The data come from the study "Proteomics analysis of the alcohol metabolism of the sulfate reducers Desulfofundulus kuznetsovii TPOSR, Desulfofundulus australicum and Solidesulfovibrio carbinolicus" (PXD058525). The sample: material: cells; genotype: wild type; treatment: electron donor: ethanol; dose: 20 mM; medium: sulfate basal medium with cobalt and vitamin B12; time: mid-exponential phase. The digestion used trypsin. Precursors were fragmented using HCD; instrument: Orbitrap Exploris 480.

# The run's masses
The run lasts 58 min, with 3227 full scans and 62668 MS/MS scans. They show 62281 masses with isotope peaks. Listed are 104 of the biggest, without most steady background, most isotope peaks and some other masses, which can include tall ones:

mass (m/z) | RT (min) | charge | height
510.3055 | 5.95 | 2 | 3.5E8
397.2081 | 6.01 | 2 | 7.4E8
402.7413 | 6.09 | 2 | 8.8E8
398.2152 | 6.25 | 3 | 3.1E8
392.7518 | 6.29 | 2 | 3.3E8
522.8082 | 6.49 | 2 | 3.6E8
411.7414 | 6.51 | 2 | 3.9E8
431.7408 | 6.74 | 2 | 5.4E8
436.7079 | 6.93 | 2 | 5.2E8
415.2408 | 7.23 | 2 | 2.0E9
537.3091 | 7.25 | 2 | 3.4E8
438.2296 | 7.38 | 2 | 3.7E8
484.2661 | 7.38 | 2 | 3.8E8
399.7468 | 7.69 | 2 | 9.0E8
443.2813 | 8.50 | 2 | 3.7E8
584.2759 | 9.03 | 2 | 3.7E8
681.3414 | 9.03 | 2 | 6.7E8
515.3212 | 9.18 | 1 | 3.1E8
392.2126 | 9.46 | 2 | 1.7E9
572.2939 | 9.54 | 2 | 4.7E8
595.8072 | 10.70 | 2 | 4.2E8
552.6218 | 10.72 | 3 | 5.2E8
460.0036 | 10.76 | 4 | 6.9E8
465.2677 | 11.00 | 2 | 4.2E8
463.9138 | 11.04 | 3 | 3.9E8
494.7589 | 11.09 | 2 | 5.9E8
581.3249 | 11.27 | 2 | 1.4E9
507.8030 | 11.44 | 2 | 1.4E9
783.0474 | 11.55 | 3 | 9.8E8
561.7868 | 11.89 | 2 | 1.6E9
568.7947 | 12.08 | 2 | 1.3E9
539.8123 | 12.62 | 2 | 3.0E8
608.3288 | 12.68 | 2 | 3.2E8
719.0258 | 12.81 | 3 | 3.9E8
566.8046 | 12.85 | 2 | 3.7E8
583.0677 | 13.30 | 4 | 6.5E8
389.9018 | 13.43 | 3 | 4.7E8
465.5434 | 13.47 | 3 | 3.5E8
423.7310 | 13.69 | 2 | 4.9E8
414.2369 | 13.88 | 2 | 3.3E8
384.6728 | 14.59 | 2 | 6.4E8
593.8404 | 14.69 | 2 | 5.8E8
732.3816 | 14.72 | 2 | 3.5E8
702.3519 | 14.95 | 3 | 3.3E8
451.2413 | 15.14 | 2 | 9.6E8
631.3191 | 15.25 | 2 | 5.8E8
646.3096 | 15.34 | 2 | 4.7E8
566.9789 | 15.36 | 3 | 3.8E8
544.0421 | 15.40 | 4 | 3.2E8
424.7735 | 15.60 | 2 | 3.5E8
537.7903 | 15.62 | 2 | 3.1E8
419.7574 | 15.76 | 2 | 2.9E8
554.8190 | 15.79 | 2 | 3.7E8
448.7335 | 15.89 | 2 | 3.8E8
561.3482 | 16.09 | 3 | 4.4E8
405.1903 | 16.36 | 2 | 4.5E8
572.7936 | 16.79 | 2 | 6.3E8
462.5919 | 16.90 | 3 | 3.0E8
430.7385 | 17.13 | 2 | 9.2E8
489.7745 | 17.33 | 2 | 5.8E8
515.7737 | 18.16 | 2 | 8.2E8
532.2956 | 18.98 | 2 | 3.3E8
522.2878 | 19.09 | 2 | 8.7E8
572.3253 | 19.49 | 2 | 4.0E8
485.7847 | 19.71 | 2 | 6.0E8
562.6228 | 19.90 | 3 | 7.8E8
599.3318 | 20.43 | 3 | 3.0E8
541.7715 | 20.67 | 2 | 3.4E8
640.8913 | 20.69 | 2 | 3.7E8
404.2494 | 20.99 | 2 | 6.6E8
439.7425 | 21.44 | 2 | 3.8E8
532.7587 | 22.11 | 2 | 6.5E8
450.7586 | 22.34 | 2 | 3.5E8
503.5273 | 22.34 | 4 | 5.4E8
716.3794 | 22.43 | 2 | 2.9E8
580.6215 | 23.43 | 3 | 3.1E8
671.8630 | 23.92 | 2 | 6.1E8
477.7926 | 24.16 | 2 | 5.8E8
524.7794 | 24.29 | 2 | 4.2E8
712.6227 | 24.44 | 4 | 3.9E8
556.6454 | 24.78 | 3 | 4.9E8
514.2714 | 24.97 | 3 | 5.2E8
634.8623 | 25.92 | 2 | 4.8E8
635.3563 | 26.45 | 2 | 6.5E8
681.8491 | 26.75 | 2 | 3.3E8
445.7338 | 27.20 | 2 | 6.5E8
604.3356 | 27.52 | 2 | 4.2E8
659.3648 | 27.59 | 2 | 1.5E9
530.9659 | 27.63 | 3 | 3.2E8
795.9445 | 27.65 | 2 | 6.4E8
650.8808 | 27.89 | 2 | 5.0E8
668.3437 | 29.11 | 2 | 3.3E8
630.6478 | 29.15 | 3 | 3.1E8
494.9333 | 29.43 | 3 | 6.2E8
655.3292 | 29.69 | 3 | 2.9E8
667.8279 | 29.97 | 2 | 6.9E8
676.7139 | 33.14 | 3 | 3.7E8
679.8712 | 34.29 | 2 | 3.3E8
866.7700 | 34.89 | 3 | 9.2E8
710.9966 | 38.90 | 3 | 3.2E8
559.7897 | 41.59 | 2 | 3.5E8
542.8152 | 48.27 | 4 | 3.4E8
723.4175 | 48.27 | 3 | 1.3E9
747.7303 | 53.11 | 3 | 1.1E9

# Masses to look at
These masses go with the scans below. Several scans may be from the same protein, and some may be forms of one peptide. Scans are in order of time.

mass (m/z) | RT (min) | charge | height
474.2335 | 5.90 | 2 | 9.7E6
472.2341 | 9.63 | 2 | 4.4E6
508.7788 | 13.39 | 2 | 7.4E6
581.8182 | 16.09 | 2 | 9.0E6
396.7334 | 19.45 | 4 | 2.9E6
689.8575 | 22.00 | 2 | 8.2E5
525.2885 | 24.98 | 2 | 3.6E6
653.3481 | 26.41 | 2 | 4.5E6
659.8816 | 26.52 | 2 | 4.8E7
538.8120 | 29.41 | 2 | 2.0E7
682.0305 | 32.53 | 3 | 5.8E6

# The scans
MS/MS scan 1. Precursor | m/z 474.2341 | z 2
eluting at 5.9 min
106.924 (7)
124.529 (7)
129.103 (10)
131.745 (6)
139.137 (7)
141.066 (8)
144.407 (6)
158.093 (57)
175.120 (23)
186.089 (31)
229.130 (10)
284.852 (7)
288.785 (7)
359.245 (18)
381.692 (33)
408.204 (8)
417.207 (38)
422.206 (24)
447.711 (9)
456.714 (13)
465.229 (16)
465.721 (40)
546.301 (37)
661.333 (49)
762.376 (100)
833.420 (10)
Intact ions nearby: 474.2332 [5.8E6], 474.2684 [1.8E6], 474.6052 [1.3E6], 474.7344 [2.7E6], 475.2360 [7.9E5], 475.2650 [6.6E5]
Peak labels:
m/z 158.093: a(2)
m/z 175.120: y(1)
m/z 186.089: b(2)
m/z 381.692: y(6) 2+
m/z 408.204: y(7)-H2O 2+
m/z 417.207: y(7) 2+
m/z 465.229: p-H2O 2+
m/z 465.721: p-NH3 2+
m/z 546.301: y(4)
m/z 661.333: y(5)
m/z 762.376: y(6)
m/z 833.420: y(7)
Candidates: {"NATDEKNR": "99%"}

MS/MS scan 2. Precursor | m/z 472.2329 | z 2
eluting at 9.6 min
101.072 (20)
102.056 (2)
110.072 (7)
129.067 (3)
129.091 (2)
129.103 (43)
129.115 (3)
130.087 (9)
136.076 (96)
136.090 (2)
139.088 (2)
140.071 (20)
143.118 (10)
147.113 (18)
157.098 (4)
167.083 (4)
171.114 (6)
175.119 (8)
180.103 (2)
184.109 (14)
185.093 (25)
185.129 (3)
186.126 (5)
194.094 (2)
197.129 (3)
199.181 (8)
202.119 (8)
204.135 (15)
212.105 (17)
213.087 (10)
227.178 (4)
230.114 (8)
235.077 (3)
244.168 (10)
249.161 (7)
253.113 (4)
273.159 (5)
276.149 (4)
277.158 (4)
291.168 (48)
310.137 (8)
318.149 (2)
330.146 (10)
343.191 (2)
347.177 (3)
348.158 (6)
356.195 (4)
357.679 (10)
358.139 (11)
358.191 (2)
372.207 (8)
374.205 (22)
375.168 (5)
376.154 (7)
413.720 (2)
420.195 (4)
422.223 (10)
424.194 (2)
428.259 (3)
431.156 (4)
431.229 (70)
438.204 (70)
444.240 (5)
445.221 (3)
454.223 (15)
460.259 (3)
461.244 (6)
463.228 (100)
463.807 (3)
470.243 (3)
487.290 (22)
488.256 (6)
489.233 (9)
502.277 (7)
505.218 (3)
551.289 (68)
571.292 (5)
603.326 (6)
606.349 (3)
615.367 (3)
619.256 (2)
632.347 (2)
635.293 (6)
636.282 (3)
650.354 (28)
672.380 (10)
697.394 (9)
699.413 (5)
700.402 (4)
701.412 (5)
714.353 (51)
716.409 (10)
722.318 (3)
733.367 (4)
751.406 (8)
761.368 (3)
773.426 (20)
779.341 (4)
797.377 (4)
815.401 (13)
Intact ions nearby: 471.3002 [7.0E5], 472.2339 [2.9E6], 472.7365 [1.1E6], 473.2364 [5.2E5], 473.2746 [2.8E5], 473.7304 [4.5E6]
Peak labels:
m/z 101.072: a(1)
m/z 129.103: y(1)-H2O
m/z 130.087: y(1)-NH3
m/z 136.076: Imm-Y
m/z 147.113: y(1)
m/z 186.126: y(2)-H2O
m/z 202.119: a(2)
m/z 204.135: y(2)
m/z 212.105: b(2)-H2O
m/z 213.087: b(2)-NH3
m/z 230.114: b(2)
m/z 235.077: int(M(+15.99)S)
m/z 249.161: int(YL-CO)
m/z 273.159: y(3)-H2O
m/z 276.149: y(5) 2+
m/z 277.158: int(YL)
m/z 291.168: y(3)
m/z 348.158: int(LM(+15.99)S)
m/z 357.679: y(6) 2+
m/z 374.205: y(4)-CH4SO
m/z 375.168: b(3)-H2O
m/z 376.154: b(3)-NH3
m/z 420.195: y(4)-H2O
m/z 424.194: int(YLM(+15.99))
m/z 438.204: y(4)
m/z 463.228: p-H2O 2+
m/z 487.290: y(5)-CH4SO
m/z 488.256: b(4)-H2O
m/z 489.233: b(4)-NH3
m/z 551.289: y(5)
m/z 635.293: b(5)-H2O
m/z 650.354: y(6)-CH4SO
m/z 714.353: y(6)
m/z 722.318: b(6)-H2O
m/z 751.406: y(7)-CH4SO
m/z 779.341: b(7)-H2O
m/z 815.401: y(7)
Candidates: {"QTYLM(+15.99)SGK": "99%"}

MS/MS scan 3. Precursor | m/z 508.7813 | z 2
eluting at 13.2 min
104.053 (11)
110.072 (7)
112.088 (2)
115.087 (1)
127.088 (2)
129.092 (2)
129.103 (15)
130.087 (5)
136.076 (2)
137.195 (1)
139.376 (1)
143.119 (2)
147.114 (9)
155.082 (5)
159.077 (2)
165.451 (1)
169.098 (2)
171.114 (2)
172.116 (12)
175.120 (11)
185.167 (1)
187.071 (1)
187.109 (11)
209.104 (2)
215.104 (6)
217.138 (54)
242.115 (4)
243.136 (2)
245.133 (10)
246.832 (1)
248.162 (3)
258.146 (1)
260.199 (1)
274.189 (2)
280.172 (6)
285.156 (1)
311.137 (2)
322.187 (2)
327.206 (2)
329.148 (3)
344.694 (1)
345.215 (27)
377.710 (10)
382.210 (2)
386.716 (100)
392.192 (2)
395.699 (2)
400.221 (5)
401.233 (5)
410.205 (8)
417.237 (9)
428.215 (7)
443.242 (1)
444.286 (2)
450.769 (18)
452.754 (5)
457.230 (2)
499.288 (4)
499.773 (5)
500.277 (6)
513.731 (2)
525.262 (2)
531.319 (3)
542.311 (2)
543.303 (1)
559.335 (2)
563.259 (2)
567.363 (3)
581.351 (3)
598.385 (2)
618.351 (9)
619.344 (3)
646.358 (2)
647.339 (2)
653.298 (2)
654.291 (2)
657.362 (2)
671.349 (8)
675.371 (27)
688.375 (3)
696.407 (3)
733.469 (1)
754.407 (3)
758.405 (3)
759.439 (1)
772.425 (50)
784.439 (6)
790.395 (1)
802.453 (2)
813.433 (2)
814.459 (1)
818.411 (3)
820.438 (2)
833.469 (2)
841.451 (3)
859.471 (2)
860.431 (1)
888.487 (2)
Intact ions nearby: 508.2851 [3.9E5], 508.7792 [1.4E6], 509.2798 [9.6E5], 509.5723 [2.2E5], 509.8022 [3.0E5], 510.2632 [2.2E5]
Peak labels:
m/z 104.053: Imm-M
m/z 127.088: int(PG-CO)
m/z 129.103: y(1)-H2O
m/z 130.087: y(1)-NH3
m/z 147.114: y(1)
m/z 155.082: int(PG)
m/z 169.098: int(SV-H2O)
m/z 187.109: int(SV)
m/z 217.138: a(2)
m/z 242.115: int(PGS)
m/z 245.133: b(2)
m/z 248.162: y(2)
m/z 327.206: y(3)-H2O
m/z 329.148: int(PGSS)
m/z 345.215: y(3)
m/z 377.710: y(8)-H2O 2+
m/z 386.716: y(8) 2+
m/z 428.215: int(PGSSV)
m/z 444.286: y(4)
m/z 499.773: p-H2O 2+
m/z 500.277: p-H2O 2+ isotope
m/z 531.319: y(5)
m/z 618.351: y(6)
m/z 657.362: y(7)-H2O
m/z 675.371: y(7)
m/z 754.407: y(8)-H2O
m/z 772.425: y(8)
Candidates: {"MLPGSSVPTK": "99%"}

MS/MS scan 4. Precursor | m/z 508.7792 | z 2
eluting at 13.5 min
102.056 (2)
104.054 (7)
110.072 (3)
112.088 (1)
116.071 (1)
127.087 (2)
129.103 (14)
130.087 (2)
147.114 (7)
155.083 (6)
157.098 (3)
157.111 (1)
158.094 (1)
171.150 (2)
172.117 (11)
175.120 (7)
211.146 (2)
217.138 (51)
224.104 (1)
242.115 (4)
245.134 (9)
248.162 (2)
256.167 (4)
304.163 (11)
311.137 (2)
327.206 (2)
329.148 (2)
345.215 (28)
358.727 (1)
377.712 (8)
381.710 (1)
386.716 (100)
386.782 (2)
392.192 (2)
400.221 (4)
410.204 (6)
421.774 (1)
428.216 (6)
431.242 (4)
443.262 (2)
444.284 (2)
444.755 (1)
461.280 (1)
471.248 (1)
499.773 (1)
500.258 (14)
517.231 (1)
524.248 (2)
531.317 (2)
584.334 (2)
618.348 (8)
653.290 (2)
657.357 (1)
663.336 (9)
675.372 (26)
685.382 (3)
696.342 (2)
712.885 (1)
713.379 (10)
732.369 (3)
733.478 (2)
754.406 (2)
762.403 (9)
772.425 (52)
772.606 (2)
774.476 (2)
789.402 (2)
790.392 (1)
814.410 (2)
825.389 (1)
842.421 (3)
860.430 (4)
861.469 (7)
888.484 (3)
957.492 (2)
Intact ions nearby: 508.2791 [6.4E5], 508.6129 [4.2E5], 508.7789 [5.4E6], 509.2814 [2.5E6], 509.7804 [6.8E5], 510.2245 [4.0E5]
Same precursor as scan 3 and at about the same time. The peaks in common include scan 3's y(2), y(3), y(4), y(5), y(6), y(7), y(8) and y(8) 2+.
Peak labels:
m/z 104.054: Imm-M
m/z 127.087: int(PG-CO)
m/z 129.103: y(1)-H2O
m/z 130.087: y(1)-NH3
m/z 147.114: y(1)
m/z 155.083: int(PG)
m/z 211.146: int(LP)
m/z 217.138: a(2)
m/z 224.104: int(PGS-H2O)
m/z 242.115: int(PGS)
m/z 245.134: b(2)
m/z 248.162: y(2)
m/z 327.206: y(3)-H2O
m/z 329.148: int(PGSS)
m/z 345.215: y(3)
m/z 377.712: y(8)-H2O 2+
m/z 386.716: y(8) 2+
m/z 428.216: int(PGSSV)
m/z 443.262: y(9) 2+
m/z 444.284: y(4)
m/z 499.773: p-H2O 2+
m/z 531.317: y(5)
m/z 618.348: y(6)
m/z 657.357: y(7)-H2O
m/z 675.372: y(7)
m/z 772.425: y(8)
Candidates: {"MLPGSSVPTK": "99%"}

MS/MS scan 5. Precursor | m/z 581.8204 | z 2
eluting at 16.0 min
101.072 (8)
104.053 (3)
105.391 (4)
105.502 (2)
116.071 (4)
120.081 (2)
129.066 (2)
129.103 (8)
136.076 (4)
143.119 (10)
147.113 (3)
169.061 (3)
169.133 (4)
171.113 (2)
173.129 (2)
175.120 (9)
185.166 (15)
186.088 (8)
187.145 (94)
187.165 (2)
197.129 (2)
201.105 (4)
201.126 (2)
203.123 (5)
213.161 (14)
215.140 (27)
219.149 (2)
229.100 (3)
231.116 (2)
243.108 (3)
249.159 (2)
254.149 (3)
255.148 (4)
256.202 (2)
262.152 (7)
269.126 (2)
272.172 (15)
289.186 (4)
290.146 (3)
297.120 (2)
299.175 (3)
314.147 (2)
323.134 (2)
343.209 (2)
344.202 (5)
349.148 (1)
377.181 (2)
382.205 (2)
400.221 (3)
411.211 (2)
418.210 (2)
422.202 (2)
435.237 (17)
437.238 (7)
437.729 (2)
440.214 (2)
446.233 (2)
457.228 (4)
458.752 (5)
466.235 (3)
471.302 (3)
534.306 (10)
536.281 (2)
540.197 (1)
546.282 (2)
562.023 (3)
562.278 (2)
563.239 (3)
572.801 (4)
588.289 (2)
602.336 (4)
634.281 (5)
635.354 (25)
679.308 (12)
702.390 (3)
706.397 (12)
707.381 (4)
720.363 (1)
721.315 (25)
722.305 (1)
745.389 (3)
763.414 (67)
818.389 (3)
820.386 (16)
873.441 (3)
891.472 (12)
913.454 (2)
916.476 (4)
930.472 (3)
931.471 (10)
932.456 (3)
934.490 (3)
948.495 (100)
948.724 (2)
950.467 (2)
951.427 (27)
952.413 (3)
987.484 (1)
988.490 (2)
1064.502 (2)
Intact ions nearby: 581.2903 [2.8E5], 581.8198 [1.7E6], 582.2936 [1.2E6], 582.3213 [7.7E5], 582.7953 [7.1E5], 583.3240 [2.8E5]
Peak labels:
m/z 101.072: Imm-Q
m/z 129.066: int(GA)
m/z 136.076: Imm-Y
m/z 143.119: int(LG-CO)
m/z 171.113: int(LG)
m/z 173.129: int(TV-CO)
m/z 175.120: y(1)
m/z 186.088: int(GQ)
m/z 187.145: a(2)
m/z 197.129: b(2)-H2O
m/z 201.126: int(TV)
m/z 215.140: b(2)
m/z 243.108: int(GQG)
m/z 254.149: b(3)-H2O
m/z 255.148: y(2)-NH3
m/z 272.172: y(2)
m/z 299.175: int(LGQ)
m/z 314.147: int(GQGA)
m/z 400.221: b(4)
m/z 418.210: y(3)-NH3
m/z 435.237: y(3)
m/z 437.238: y(8)-H2O 2+
m/z 437.729: y(8)-NH3 2+
m/z 440.214: b(5)-NH3
m/z 466.235: y(9)-NH3 2+
m/z 534.306: y(4)
m/z 635.354: y(5)
m/z 706.397: y(6)
m/z 763.414: y(7)
m/z 931.471: y(9)-NH3
m/z 948.495: y(9)
Candidates: {"TLGQGATVYPR": "99%"}
Probable co-eluting peptide: VIMVSAADDSR (2+, m/z 582.30): b(2) 213.161, y(2) 262.152, b(3) 344.202, y(3) 377.181, y(6) 634.281, y(7) 721.315, y(8) 820.386, y(9) 951.427

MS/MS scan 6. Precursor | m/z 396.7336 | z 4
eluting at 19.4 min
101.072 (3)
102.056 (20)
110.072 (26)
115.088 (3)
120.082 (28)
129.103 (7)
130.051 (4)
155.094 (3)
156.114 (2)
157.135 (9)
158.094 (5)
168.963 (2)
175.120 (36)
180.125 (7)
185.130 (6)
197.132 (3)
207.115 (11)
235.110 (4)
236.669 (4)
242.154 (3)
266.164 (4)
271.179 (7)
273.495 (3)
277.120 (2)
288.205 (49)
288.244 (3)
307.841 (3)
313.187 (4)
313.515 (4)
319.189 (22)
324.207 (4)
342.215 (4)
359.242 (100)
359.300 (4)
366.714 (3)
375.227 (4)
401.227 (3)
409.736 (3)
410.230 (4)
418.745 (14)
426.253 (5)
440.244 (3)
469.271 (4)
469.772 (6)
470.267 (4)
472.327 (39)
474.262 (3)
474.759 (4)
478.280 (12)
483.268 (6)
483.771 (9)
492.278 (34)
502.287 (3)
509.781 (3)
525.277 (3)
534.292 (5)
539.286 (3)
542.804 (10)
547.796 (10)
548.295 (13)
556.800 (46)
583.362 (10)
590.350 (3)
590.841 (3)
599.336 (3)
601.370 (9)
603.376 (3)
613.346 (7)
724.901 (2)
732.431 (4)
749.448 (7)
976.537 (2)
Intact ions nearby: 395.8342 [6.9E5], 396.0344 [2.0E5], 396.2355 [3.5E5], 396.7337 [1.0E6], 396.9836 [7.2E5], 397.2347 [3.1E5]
Peak labels:
m/z 101.072: Imm-Q
m/z 102.056: Imm-E
m/z 110.072: Imm-H
m/z 120.082: Imm-F
m/z 157.135: int(LA-CO)
m/z 158.094: y(1)-NH3
m/z 175.120: y(1)
m/z 180.125: y(3) 2+
m/z 185.130: int(LA)
m/z 207.115: int(SF-CO)
m/z 235.110: int(SF)
m/z 236.669: y(4) 2+
m/z 266.164: b(2)
m/z 271.179: y(2)-NH3
m/z 277.120: int(FE)
m/z 288.205: y(2)
m/z 342.215: y(3)-NH3
m/z 359.242: y(3)
m/z 366.714: b(6)-NH3 2+
m/z 375.227: b(6) 2+
m/z 409.736: b(7)-H2O 2+
m/z 410.230: b(7)-NH3 2+
m/z 418.745: b(7) 2+
m/z 472.327: y(4)
m/z 483.268: b(8)-H2O 2+
m/z 492.278: b(8) 2+
m/z 547.796: b(9)-H2O 2+
m/z 548.295: b(9)-H2O 2+ isotope
m/z 556.800: b(9) 2+
m/z 583.362: y(5)-H2O
m/z 601.370: y(5)
m/z 603.376: b(5)-H2O
m/z 613.346: b(10) 2+
m/z 749.448: b(6)
Candidates: {"HKNKLQSFELALR": "99%"}

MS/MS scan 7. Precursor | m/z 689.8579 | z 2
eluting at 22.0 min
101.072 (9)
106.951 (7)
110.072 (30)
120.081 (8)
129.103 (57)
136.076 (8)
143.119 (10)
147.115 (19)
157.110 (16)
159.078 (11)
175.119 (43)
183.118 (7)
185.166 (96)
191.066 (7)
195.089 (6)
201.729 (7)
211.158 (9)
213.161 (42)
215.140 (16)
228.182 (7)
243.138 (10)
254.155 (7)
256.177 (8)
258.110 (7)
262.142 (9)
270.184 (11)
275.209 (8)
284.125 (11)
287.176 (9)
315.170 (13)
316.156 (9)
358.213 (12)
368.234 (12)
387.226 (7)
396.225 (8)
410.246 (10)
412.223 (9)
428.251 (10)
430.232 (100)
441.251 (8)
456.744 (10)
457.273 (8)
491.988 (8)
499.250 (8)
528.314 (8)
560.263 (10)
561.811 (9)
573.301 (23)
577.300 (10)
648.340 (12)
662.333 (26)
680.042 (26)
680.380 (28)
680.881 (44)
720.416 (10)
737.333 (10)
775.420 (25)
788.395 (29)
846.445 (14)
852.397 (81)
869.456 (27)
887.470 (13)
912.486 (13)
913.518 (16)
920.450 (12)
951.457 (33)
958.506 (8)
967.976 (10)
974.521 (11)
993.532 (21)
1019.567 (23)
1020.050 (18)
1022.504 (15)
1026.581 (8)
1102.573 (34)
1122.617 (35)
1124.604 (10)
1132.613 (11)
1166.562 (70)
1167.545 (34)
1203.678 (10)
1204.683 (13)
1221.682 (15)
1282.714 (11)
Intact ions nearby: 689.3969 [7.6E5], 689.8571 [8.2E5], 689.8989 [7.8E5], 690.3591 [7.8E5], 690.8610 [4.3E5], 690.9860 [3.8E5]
Peak labels:
m/z 120.081: Imm-F
m/z 129.103: y(1)-H2O
m/z 147.115: y(1)
m/z 185.166: a(2)
m/z 213.161: b(2)
m/z 262.142: y(2)
m/z 270.184: b(3)
m/z 284.125: int(PAD)
m/z 315.170: y(3)-H2O
m/z 316.156: y(3)-NH3
m/z 410.246: b(5)-H2O
m/z 412.223: y(4)-H2O
m/z 428.251: b(5)
m/z 430.232: y(4)
m/z 577.300: y(5)
m/z 648.340: y(6)
m/z 788.395: y(8)-CH4SO
m/z 852.397: y(8)
m/z 887.470: y(9)-CH4SO
m/z 951.457: y(9)
m/z 958.506: y(10)-CH4SO
m/z 1022.504: y(10)
m/z 1166.562: y(12)
Candidates: {"LVGSAVGM(+15.99)AFPADK": "99%"}

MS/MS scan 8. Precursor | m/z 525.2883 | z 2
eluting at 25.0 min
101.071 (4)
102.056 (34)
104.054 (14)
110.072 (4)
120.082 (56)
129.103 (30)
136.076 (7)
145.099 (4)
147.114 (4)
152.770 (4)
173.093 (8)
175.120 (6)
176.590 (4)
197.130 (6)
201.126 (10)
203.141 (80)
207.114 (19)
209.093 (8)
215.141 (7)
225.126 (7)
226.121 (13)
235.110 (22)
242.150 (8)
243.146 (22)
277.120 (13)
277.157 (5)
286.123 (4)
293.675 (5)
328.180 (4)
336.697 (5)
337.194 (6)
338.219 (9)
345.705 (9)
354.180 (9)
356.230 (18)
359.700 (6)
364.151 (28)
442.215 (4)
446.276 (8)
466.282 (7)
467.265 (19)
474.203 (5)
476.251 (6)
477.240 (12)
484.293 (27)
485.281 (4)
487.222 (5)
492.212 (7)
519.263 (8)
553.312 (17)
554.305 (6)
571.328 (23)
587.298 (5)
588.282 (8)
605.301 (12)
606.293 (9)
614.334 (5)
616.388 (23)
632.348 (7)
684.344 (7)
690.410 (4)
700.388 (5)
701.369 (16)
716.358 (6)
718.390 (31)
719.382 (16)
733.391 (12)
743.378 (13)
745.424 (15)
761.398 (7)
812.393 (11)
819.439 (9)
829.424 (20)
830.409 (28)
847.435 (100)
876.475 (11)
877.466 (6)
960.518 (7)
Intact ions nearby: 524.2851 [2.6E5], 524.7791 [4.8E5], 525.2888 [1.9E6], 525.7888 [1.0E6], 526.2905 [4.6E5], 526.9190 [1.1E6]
Peak labels:
m/z 101.071: Imm-Q
m/z 102.056: Imm-E
m/z 120.082: Imm-F
m/z 203.141: y(2)
m/z 207.114: int(SF-CO)
m/z 226.121: b(2)-NH3
m/z 235.110: int(SF)
m/z 242.150: int(LQ)
m/z 243.146: b(2)
m/z 277.120: int(FE)
m/z 277.157: b(5)-H2O 2+
m/z 338.219: b(3)-H2O
m/z 356.230: b(3)
m/z 359.700: b(6) 2+
m/z 364.151: int(SFE)
m/z 466.282: b(4)-H2O
m/z 467.265: b(4)-NH3
m/z 476.251: int(LQSF)
m/z 477.240: int(SFEL)
m/z 484.293: b(4)
m/z 492.212: int(QSFE)
m/z 553.312: b(5)-H2O
m/z 571.328: b(5)
m/z 700.388: b(6)-H2O
m/z 701.369: b(6)-NH3
m/z 718.390: b(6)
m/z 819.439: a(7)
m/z 829.424: b(7)-H2O
m/z 830.409: b(7)-NH3
m/z 847.435: b(7)
m/z 960.518: b(8)
Candidates: {"NKLQSFELA": "99%"}

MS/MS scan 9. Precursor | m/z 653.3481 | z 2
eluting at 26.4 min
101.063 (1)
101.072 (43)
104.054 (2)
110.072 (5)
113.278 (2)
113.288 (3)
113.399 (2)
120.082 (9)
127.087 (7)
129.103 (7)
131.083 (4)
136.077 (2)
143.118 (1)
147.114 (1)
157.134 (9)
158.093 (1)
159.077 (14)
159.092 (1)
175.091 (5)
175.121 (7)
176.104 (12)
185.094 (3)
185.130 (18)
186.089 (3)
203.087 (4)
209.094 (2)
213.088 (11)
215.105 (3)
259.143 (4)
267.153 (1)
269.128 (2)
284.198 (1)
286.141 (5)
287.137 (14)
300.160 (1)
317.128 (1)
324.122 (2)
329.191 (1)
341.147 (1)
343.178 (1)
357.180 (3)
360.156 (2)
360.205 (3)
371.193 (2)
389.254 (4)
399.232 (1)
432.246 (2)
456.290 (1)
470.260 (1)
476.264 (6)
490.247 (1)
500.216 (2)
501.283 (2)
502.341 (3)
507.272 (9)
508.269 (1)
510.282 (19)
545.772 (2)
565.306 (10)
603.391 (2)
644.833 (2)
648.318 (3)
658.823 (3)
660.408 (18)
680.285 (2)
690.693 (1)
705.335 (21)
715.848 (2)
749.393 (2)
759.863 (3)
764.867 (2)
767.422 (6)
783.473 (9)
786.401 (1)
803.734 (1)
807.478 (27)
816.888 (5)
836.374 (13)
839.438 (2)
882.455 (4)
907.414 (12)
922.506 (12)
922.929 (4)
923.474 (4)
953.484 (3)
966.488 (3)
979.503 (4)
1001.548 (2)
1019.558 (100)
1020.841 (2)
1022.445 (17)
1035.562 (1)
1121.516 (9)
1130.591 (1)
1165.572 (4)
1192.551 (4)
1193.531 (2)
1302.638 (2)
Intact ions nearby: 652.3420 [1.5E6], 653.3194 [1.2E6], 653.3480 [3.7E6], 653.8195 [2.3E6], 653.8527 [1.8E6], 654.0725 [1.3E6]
Peak labels:
m/z 101.072: Imm-Q
m/z 120.082: Imm-F
m/z 131.083: a(2)
m/z 158.093: y(1)-NH3
m/z 159.077: b(2)
m/z 175.121: y(1)
m/z 185.094: int(PD-CO)
m/z 186.089: int(GQ)
m/z 213.088: int(PD)
m/z 259.143: a(3)
m/z 269.128: b(3)-H2O
m/z 287.137: b(3)
m/z 341.147: int(QPD)
m/z 360.156: int(PDF)
m/z 389.254: y(3)
m/z 501.283: y(9)-H2O 2+
m/z 502.341: y(4)
m/z 510.282: y(9) 2+
m/z 565.306: y(10)-H2O 2+
m/z 603.391: y(5)
m/z 644.833: p-NH3 2+
m/z 660.408: y(6)
m/z 807.478: y(7)
m/z 922.506: y(8)
m/z 1001.548: y(9)-H2O
m/z 1019.558: y(9)
m/z 1130.591: y(10)-NH3
Candidates: {"TGQPDFGTITIR": "99%"}
Probable co-eluting peptide: IAVDAMGGDFGPR (2+, m/z 653.32): b(2) 185.130, b(3) 284.198, y(4) 476.264, y(6) 648.318, y(7) 705.335, y(8) 836.374, y(9) 907.414, y(10) 1022.445, y(11) 1121.516, y(12) 1192.551

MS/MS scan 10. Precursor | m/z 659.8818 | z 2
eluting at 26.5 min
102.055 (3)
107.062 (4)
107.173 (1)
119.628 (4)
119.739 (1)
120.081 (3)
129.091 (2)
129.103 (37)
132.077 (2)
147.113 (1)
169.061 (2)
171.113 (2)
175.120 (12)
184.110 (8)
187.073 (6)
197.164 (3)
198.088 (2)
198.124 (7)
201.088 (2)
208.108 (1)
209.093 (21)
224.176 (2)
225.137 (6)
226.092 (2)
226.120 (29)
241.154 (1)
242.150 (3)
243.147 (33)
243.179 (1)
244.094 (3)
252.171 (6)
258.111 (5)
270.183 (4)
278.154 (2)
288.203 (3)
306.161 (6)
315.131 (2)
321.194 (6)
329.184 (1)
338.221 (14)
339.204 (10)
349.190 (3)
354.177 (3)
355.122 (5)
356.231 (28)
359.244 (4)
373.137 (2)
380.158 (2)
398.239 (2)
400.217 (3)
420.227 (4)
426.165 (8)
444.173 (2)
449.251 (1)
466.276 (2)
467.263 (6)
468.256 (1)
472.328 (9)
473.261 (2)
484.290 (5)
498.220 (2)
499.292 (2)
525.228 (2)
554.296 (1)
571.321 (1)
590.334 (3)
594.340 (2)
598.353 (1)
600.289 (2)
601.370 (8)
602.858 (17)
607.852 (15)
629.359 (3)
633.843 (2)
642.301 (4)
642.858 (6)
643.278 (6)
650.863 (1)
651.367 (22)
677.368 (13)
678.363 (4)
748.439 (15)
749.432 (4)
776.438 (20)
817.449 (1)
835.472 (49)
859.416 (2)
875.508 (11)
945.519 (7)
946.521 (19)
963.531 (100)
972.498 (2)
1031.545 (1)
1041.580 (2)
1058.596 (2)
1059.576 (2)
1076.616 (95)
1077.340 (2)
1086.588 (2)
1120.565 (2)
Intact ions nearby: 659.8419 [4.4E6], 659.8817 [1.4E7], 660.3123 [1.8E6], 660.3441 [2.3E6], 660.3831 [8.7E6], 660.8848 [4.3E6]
Against scan 6, this peptide measures about 265.16 Da lighter. Recurring here: scan 6's y(1), y(2), y(3), y(4) and y(5). Shifted by that mass: that scan's b(6) to 484.290 (b(4) here).
Peak labels:
m/z 102.055: Imm-E
m/z 120.081: Imm-F
m/z 175.120: y(1)
m/z 225.137: b(2)-H2O
m/z 226.120: b(2)-NH3
m/z 242.150: int(LQ)
m/z 243.147: b(2)
m/z 288.203: y(2)
m/z 329.184: int(LQS)
m/z 338.221: b(3)-H2O
m/z 339.204: b(3)-NH3
m/z 356.231: b(3)
m/z 359.244: y(3)
m/z 466.276: b(4)-H2O
m/z 467.263: b(4)-NH3
m/z 472.328: y(4)
m/z 473.261: y(8)-H2O 2+
m/z 484.290: b(4)
m/z 554.296: b(5)-NH3
m/z 571.321: b(5)
m/z 594.340: y(10)-NH3 2+
m/z 601.370: y(5)
m/z 602.858: y(10) 2+
m/z 651.367: p-NH3 2+
m/z 748.439: y(6)
m/z 835.472: y(7)
m/z 945.519: y(8)-H2O
m/z 963.531: y(8)
m/z 1058.596: y(9)-H2O
m/z 1076.616: y(9)
Candidates: {"NKLQSFELALR": "99%"}
Probable co-eluting peptide: EGGEAVVSAVAAMK (2+, m/z 659.84): y(1) 147.113, b(2) 187.073, b(3) 244.094, y(2) 278.154, y(3) 349.190, b(4) 373.137, y(4) 420.227, b(5) 444.173, y(6) 590.334, y(7) 677.368, y(8) 776.438, y(9) 875.508

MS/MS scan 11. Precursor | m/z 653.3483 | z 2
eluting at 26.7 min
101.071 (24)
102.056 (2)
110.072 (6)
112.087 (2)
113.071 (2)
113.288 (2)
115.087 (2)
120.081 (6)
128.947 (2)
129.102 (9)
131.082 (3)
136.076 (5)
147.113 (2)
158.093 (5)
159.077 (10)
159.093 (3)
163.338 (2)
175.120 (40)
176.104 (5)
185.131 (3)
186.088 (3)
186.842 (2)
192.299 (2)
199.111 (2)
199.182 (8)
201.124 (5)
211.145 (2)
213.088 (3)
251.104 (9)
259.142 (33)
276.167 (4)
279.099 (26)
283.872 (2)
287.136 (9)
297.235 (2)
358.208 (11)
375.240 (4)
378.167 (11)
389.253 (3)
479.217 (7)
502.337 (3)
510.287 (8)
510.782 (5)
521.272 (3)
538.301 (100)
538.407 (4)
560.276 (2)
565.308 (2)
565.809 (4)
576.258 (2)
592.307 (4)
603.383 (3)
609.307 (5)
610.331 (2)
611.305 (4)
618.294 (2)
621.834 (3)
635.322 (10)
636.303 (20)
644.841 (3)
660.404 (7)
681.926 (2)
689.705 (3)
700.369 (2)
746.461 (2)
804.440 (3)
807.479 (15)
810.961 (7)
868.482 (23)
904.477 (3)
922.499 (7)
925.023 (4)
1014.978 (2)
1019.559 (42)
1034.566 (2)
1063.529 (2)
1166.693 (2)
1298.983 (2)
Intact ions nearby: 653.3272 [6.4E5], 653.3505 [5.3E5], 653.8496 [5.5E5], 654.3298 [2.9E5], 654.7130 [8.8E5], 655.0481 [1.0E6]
The same precursor as scan 9 and at about the same time. The peaks in common include that scan's y(3), y(4), y(5), y(6), y(7), y(8), y(9) and y(9) 2+.
Peak labels:
m/z 101.071: Imm-Q
m/z 112.087: Imm-R-NH3
m/z 120.081: Imm-F
m/z 131.082: a(2)
m/z 158.093: y(1)-NH3
m/z 159.077: b(2)
m/z 175.120: y(1)
m/z 259.142: a(3)
m/z 287.136: b(3)
m/z 389.253: y(3)
m/z 502.337: y(4)
m/z 510.287: y(9) 2+
m/z 565.308: y(10)-H2O 2+
m/z 565.809: y(10)-NH3 2+
m/z 603.383: y(5)
m/z 644.841: p-NH3 2+
m/z 660.404: y(6)
m/z 807.479: y(7)
m/z 904.477: y(8)-H2O
m/z 922.499: y(8)
m/z 1019.559: y(9)
Candidates: {"TGQPDFGTITIR": "98%"}

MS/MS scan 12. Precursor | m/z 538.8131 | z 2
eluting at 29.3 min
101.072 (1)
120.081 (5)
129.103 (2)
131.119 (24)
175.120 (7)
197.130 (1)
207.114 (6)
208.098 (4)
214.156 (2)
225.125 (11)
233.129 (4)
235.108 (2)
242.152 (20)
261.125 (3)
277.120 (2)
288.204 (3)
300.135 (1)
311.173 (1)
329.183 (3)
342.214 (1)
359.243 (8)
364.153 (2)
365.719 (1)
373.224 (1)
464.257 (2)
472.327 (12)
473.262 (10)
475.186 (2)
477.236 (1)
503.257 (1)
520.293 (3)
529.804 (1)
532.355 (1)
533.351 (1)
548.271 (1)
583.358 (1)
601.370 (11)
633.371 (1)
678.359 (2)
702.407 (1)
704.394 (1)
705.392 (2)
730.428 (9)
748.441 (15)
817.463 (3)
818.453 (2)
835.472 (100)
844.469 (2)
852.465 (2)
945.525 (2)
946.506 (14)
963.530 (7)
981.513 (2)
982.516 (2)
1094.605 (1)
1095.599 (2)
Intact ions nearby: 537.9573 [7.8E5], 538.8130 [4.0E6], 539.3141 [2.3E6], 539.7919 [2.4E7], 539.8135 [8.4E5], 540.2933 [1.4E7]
Compared with scan 10, this peptide measures about 242.14 Da lighter. Shared peaks include that scan's y(1), y(2), y(3), y(4), y(5), y(6), y(7) and y(8). Shifted by that mass: that scan's b(4) to 242.152 (b(2) here), b(5) to 329.183 (b(3) here).
Peak labels:
m/z 101.072: Imm-Q
m/z 120.081: Imm-F
m/z 175.120: y(1)
m/z 214.156: a(2)
m/z 225.125: b(2)-NH3
m/z 242.152: b(2)
m/z 277.120: int(FE)
m/z 288.204: y(2)
m/z 311.173: b(3)-H2O
m/z 329.183: b(3)
m/z 342.214: y(3)-NH3
m/z 359.243: y(3)
m/z 364.153: int(SFE)
m/z 365.719: y(6)-H2O 2+
m/z 472.327: y(4)
m/z 473.262: y(8)-H2O 2+
m/z 477.236: int(SFEL)
m/z 529.804: p-H2O 2+
m/z 583.358: y(5)-H2O
m/z 601.370: y(5)
m/z 730.428: y(6)-H2O
m/z 748.441: y(6)
m/z 817.463: y(7)-H2O
m/z 818.453: y(7)-NH3
m/z 835.472: y(7)
m/z 945.525: y(8)-H2O
m/z 946.506: y(8)-NH3
m/z 963.530: y(8)
Candidates: {"LQSFELALR": "99%"}
Probable co-eluting peptide: SFNPLFPTR (2+, m/z 539.79): b(2) 235.108, y(3) 373.224, y(4) 520.293, y(5) 633.371, y(7) 844.469

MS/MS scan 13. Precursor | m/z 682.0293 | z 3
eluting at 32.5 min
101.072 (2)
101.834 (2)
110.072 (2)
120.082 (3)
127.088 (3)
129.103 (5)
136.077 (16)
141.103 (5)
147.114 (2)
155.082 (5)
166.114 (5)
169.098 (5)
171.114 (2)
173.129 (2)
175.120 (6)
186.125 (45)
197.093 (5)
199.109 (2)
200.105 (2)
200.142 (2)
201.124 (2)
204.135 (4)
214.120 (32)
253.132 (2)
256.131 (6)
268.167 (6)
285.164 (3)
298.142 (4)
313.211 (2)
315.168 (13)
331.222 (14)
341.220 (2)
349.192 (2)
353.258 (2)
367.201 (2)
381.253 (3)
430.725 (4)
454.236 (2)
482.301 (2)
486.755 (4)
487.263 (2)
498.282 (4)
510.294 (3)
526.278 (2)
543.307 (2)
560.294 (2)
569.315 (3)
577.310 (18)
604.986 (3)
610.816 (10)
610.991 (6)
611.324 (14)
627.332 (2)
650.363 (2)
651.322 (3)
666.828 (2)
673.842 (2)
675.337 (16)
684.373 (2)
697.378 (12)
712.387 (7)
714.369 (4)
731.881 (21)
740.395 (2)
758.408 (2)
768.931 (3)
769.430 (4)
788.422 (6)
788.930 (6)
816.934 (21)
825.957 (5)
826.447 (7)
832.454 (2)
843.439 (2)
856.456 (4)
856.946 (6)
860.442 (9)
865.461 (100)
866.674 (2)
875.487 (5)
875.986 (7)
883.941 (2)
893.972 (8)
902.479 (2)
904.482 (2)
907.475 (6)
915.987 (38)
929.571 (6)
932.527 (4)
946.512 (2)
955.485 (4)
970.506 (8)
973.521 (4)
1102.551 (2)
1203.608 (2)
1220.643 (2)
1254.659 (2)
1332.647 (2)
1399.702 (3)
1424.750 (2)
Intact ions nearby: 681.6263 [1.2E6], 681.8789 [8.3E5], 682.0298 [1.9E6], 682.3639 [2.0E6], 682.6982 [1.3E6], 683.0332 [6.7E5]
Peak labels:
m/z 120.082: Imm-F
m/z 127.088: int(PG-CO)
m/z 155.082: int(PG)
m/z 166.114: y(2) 2+
m/z 171.114: int(GL)
m/z 173.129: int(VT-CO)
m/z 175.120: y(1)
m/z 186.125: a(2)
m/z 197.093: b(2)-NH3
m/z 199.109: int(TP)
m/z 201.124: int(VT)
m/z 214.120: b(2)
m/z 256.131: int(TPG)
m/z 268.167: int(PGL)
m/z 298.142: b(3)-NH3
m/z 313.211: y(2)-H2O
m/z 315.168: b(3)
m/z 331.222: y(2)
m/z 381.253: int(PGLL)
m/z 486.755: y(8) 2+
m/z 510.294: int(PGLLE)
m/z 526.278: y(4)-NH3
m/z 543.307: y(4)
m/z 560.294: y(9) 2+
m/z 577.310: y(15) 3+
m/z 610.816: y(10) 2+
m/z 610.991: y(16) 3+
m/z 666.828: y(11)-NH3 2+
m/z 675.337: y(11) 2+
m/z 731.881: y(12) 2+
m/z 788.422: y(13) 2+
m/z 788.930: y(13) 2+ isotope
m/z 816.934: y(14) 2+
m/z 856.456: y(15)-H2O 2+
m/z 856.946: y(15)-NH3 2+
m/z 865.461: y(15) 2+
m/z 907.475: y(16)-NH3 2+
m/z 915.987: y(16) 2+
m/z 955.485: y(8)-NH3
m/z 1102.551: y(9)-NH3
m/z 1203.608: y(10)-NH3
m/z 1332.647: y(11)-NH3
Candidates: {"NVTPGLLETFPNAFPDRR": "99%"}
Probable co-eluting peptide: RAQAAAQYLVNLGIGADRLSTVSYGK (4+, m/z 681.38): y(1) 147.114, y(2) 204.135, y(3) 367.201, y(4) 454.236, b(5) 498.282, b(6) 569.315, b(7) 697.378, b(8) 860.442

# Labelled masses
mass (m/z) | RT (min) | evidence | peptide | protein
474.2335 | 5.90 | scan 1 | NATDEKNR | Pyruvoyl-dependent arginine decarboxylase AaxB (A0A4V0YQW9)
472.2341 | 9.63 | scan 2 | QTYLM(+15.99)SGK | Pyruvoyl-dependent arginine decarboxylase AaxB (A0A4V0YQW9)
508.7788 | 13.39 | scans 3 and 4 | MLPGSSVPTK | Pyruvoyl-dependent arginine decarboxylase AaxB (A0A4V0YQW9)
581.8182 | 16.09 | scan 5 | TLGQGATVYPR | queF
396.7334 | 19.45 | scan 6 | HKNKLQSFELALR | Pyruvoyl-dependent arginine decarboxylase AaxB (A0A4V0YQW9)
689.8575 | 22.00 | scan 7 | LVGSAVGM(+15.99)AFPADK | Pyruvoyl-dependent arginine decarboxylase AaxB (A0A4V0YQW9)
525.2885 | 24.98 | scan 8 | NKLQSFELA | Pyruvoyl-dependent arginine decarboxylase AaxB (A0A4V0YQW9)
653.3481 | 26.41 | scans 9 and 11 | TGQPDFGTITIR | queF
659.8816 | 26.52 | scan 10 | NKLQSFELALR | Pyruvoyl-dependent arginine decarboxylase AaxB (A0A4V0YQW9)
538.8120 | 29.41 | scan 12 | LQSFELALR | Pyruvoyl-dependent arginine decarboxylase AaxB (A0A4V0YQW9)
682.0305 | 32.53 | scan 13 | NVTPGLLETFPNAFPDRR | queF

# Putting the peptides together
- Scans 1, 2, 3, 4, 6, 7, 8, 10 and 12: 8 peptides of Pyruvoyl-dependent arginine decarboxylase AaxB (C3Y92_11240, A0A4V0YQW9, Solidesulfovibrio carbinolicus). These scans cover residues 1-10, 20-32, 77-98 and 148-155 of its 184 residues.
- Scans 5, 9, 11 and 13: 3 peptides of NADPH-dependent 7-cyano-7-deazaguanine reductase (queF, A0A4P6HJR3, Solidesulfovibrio carbinolicus). These scans cover residues 15-43 and 60-71 of its 143 residues.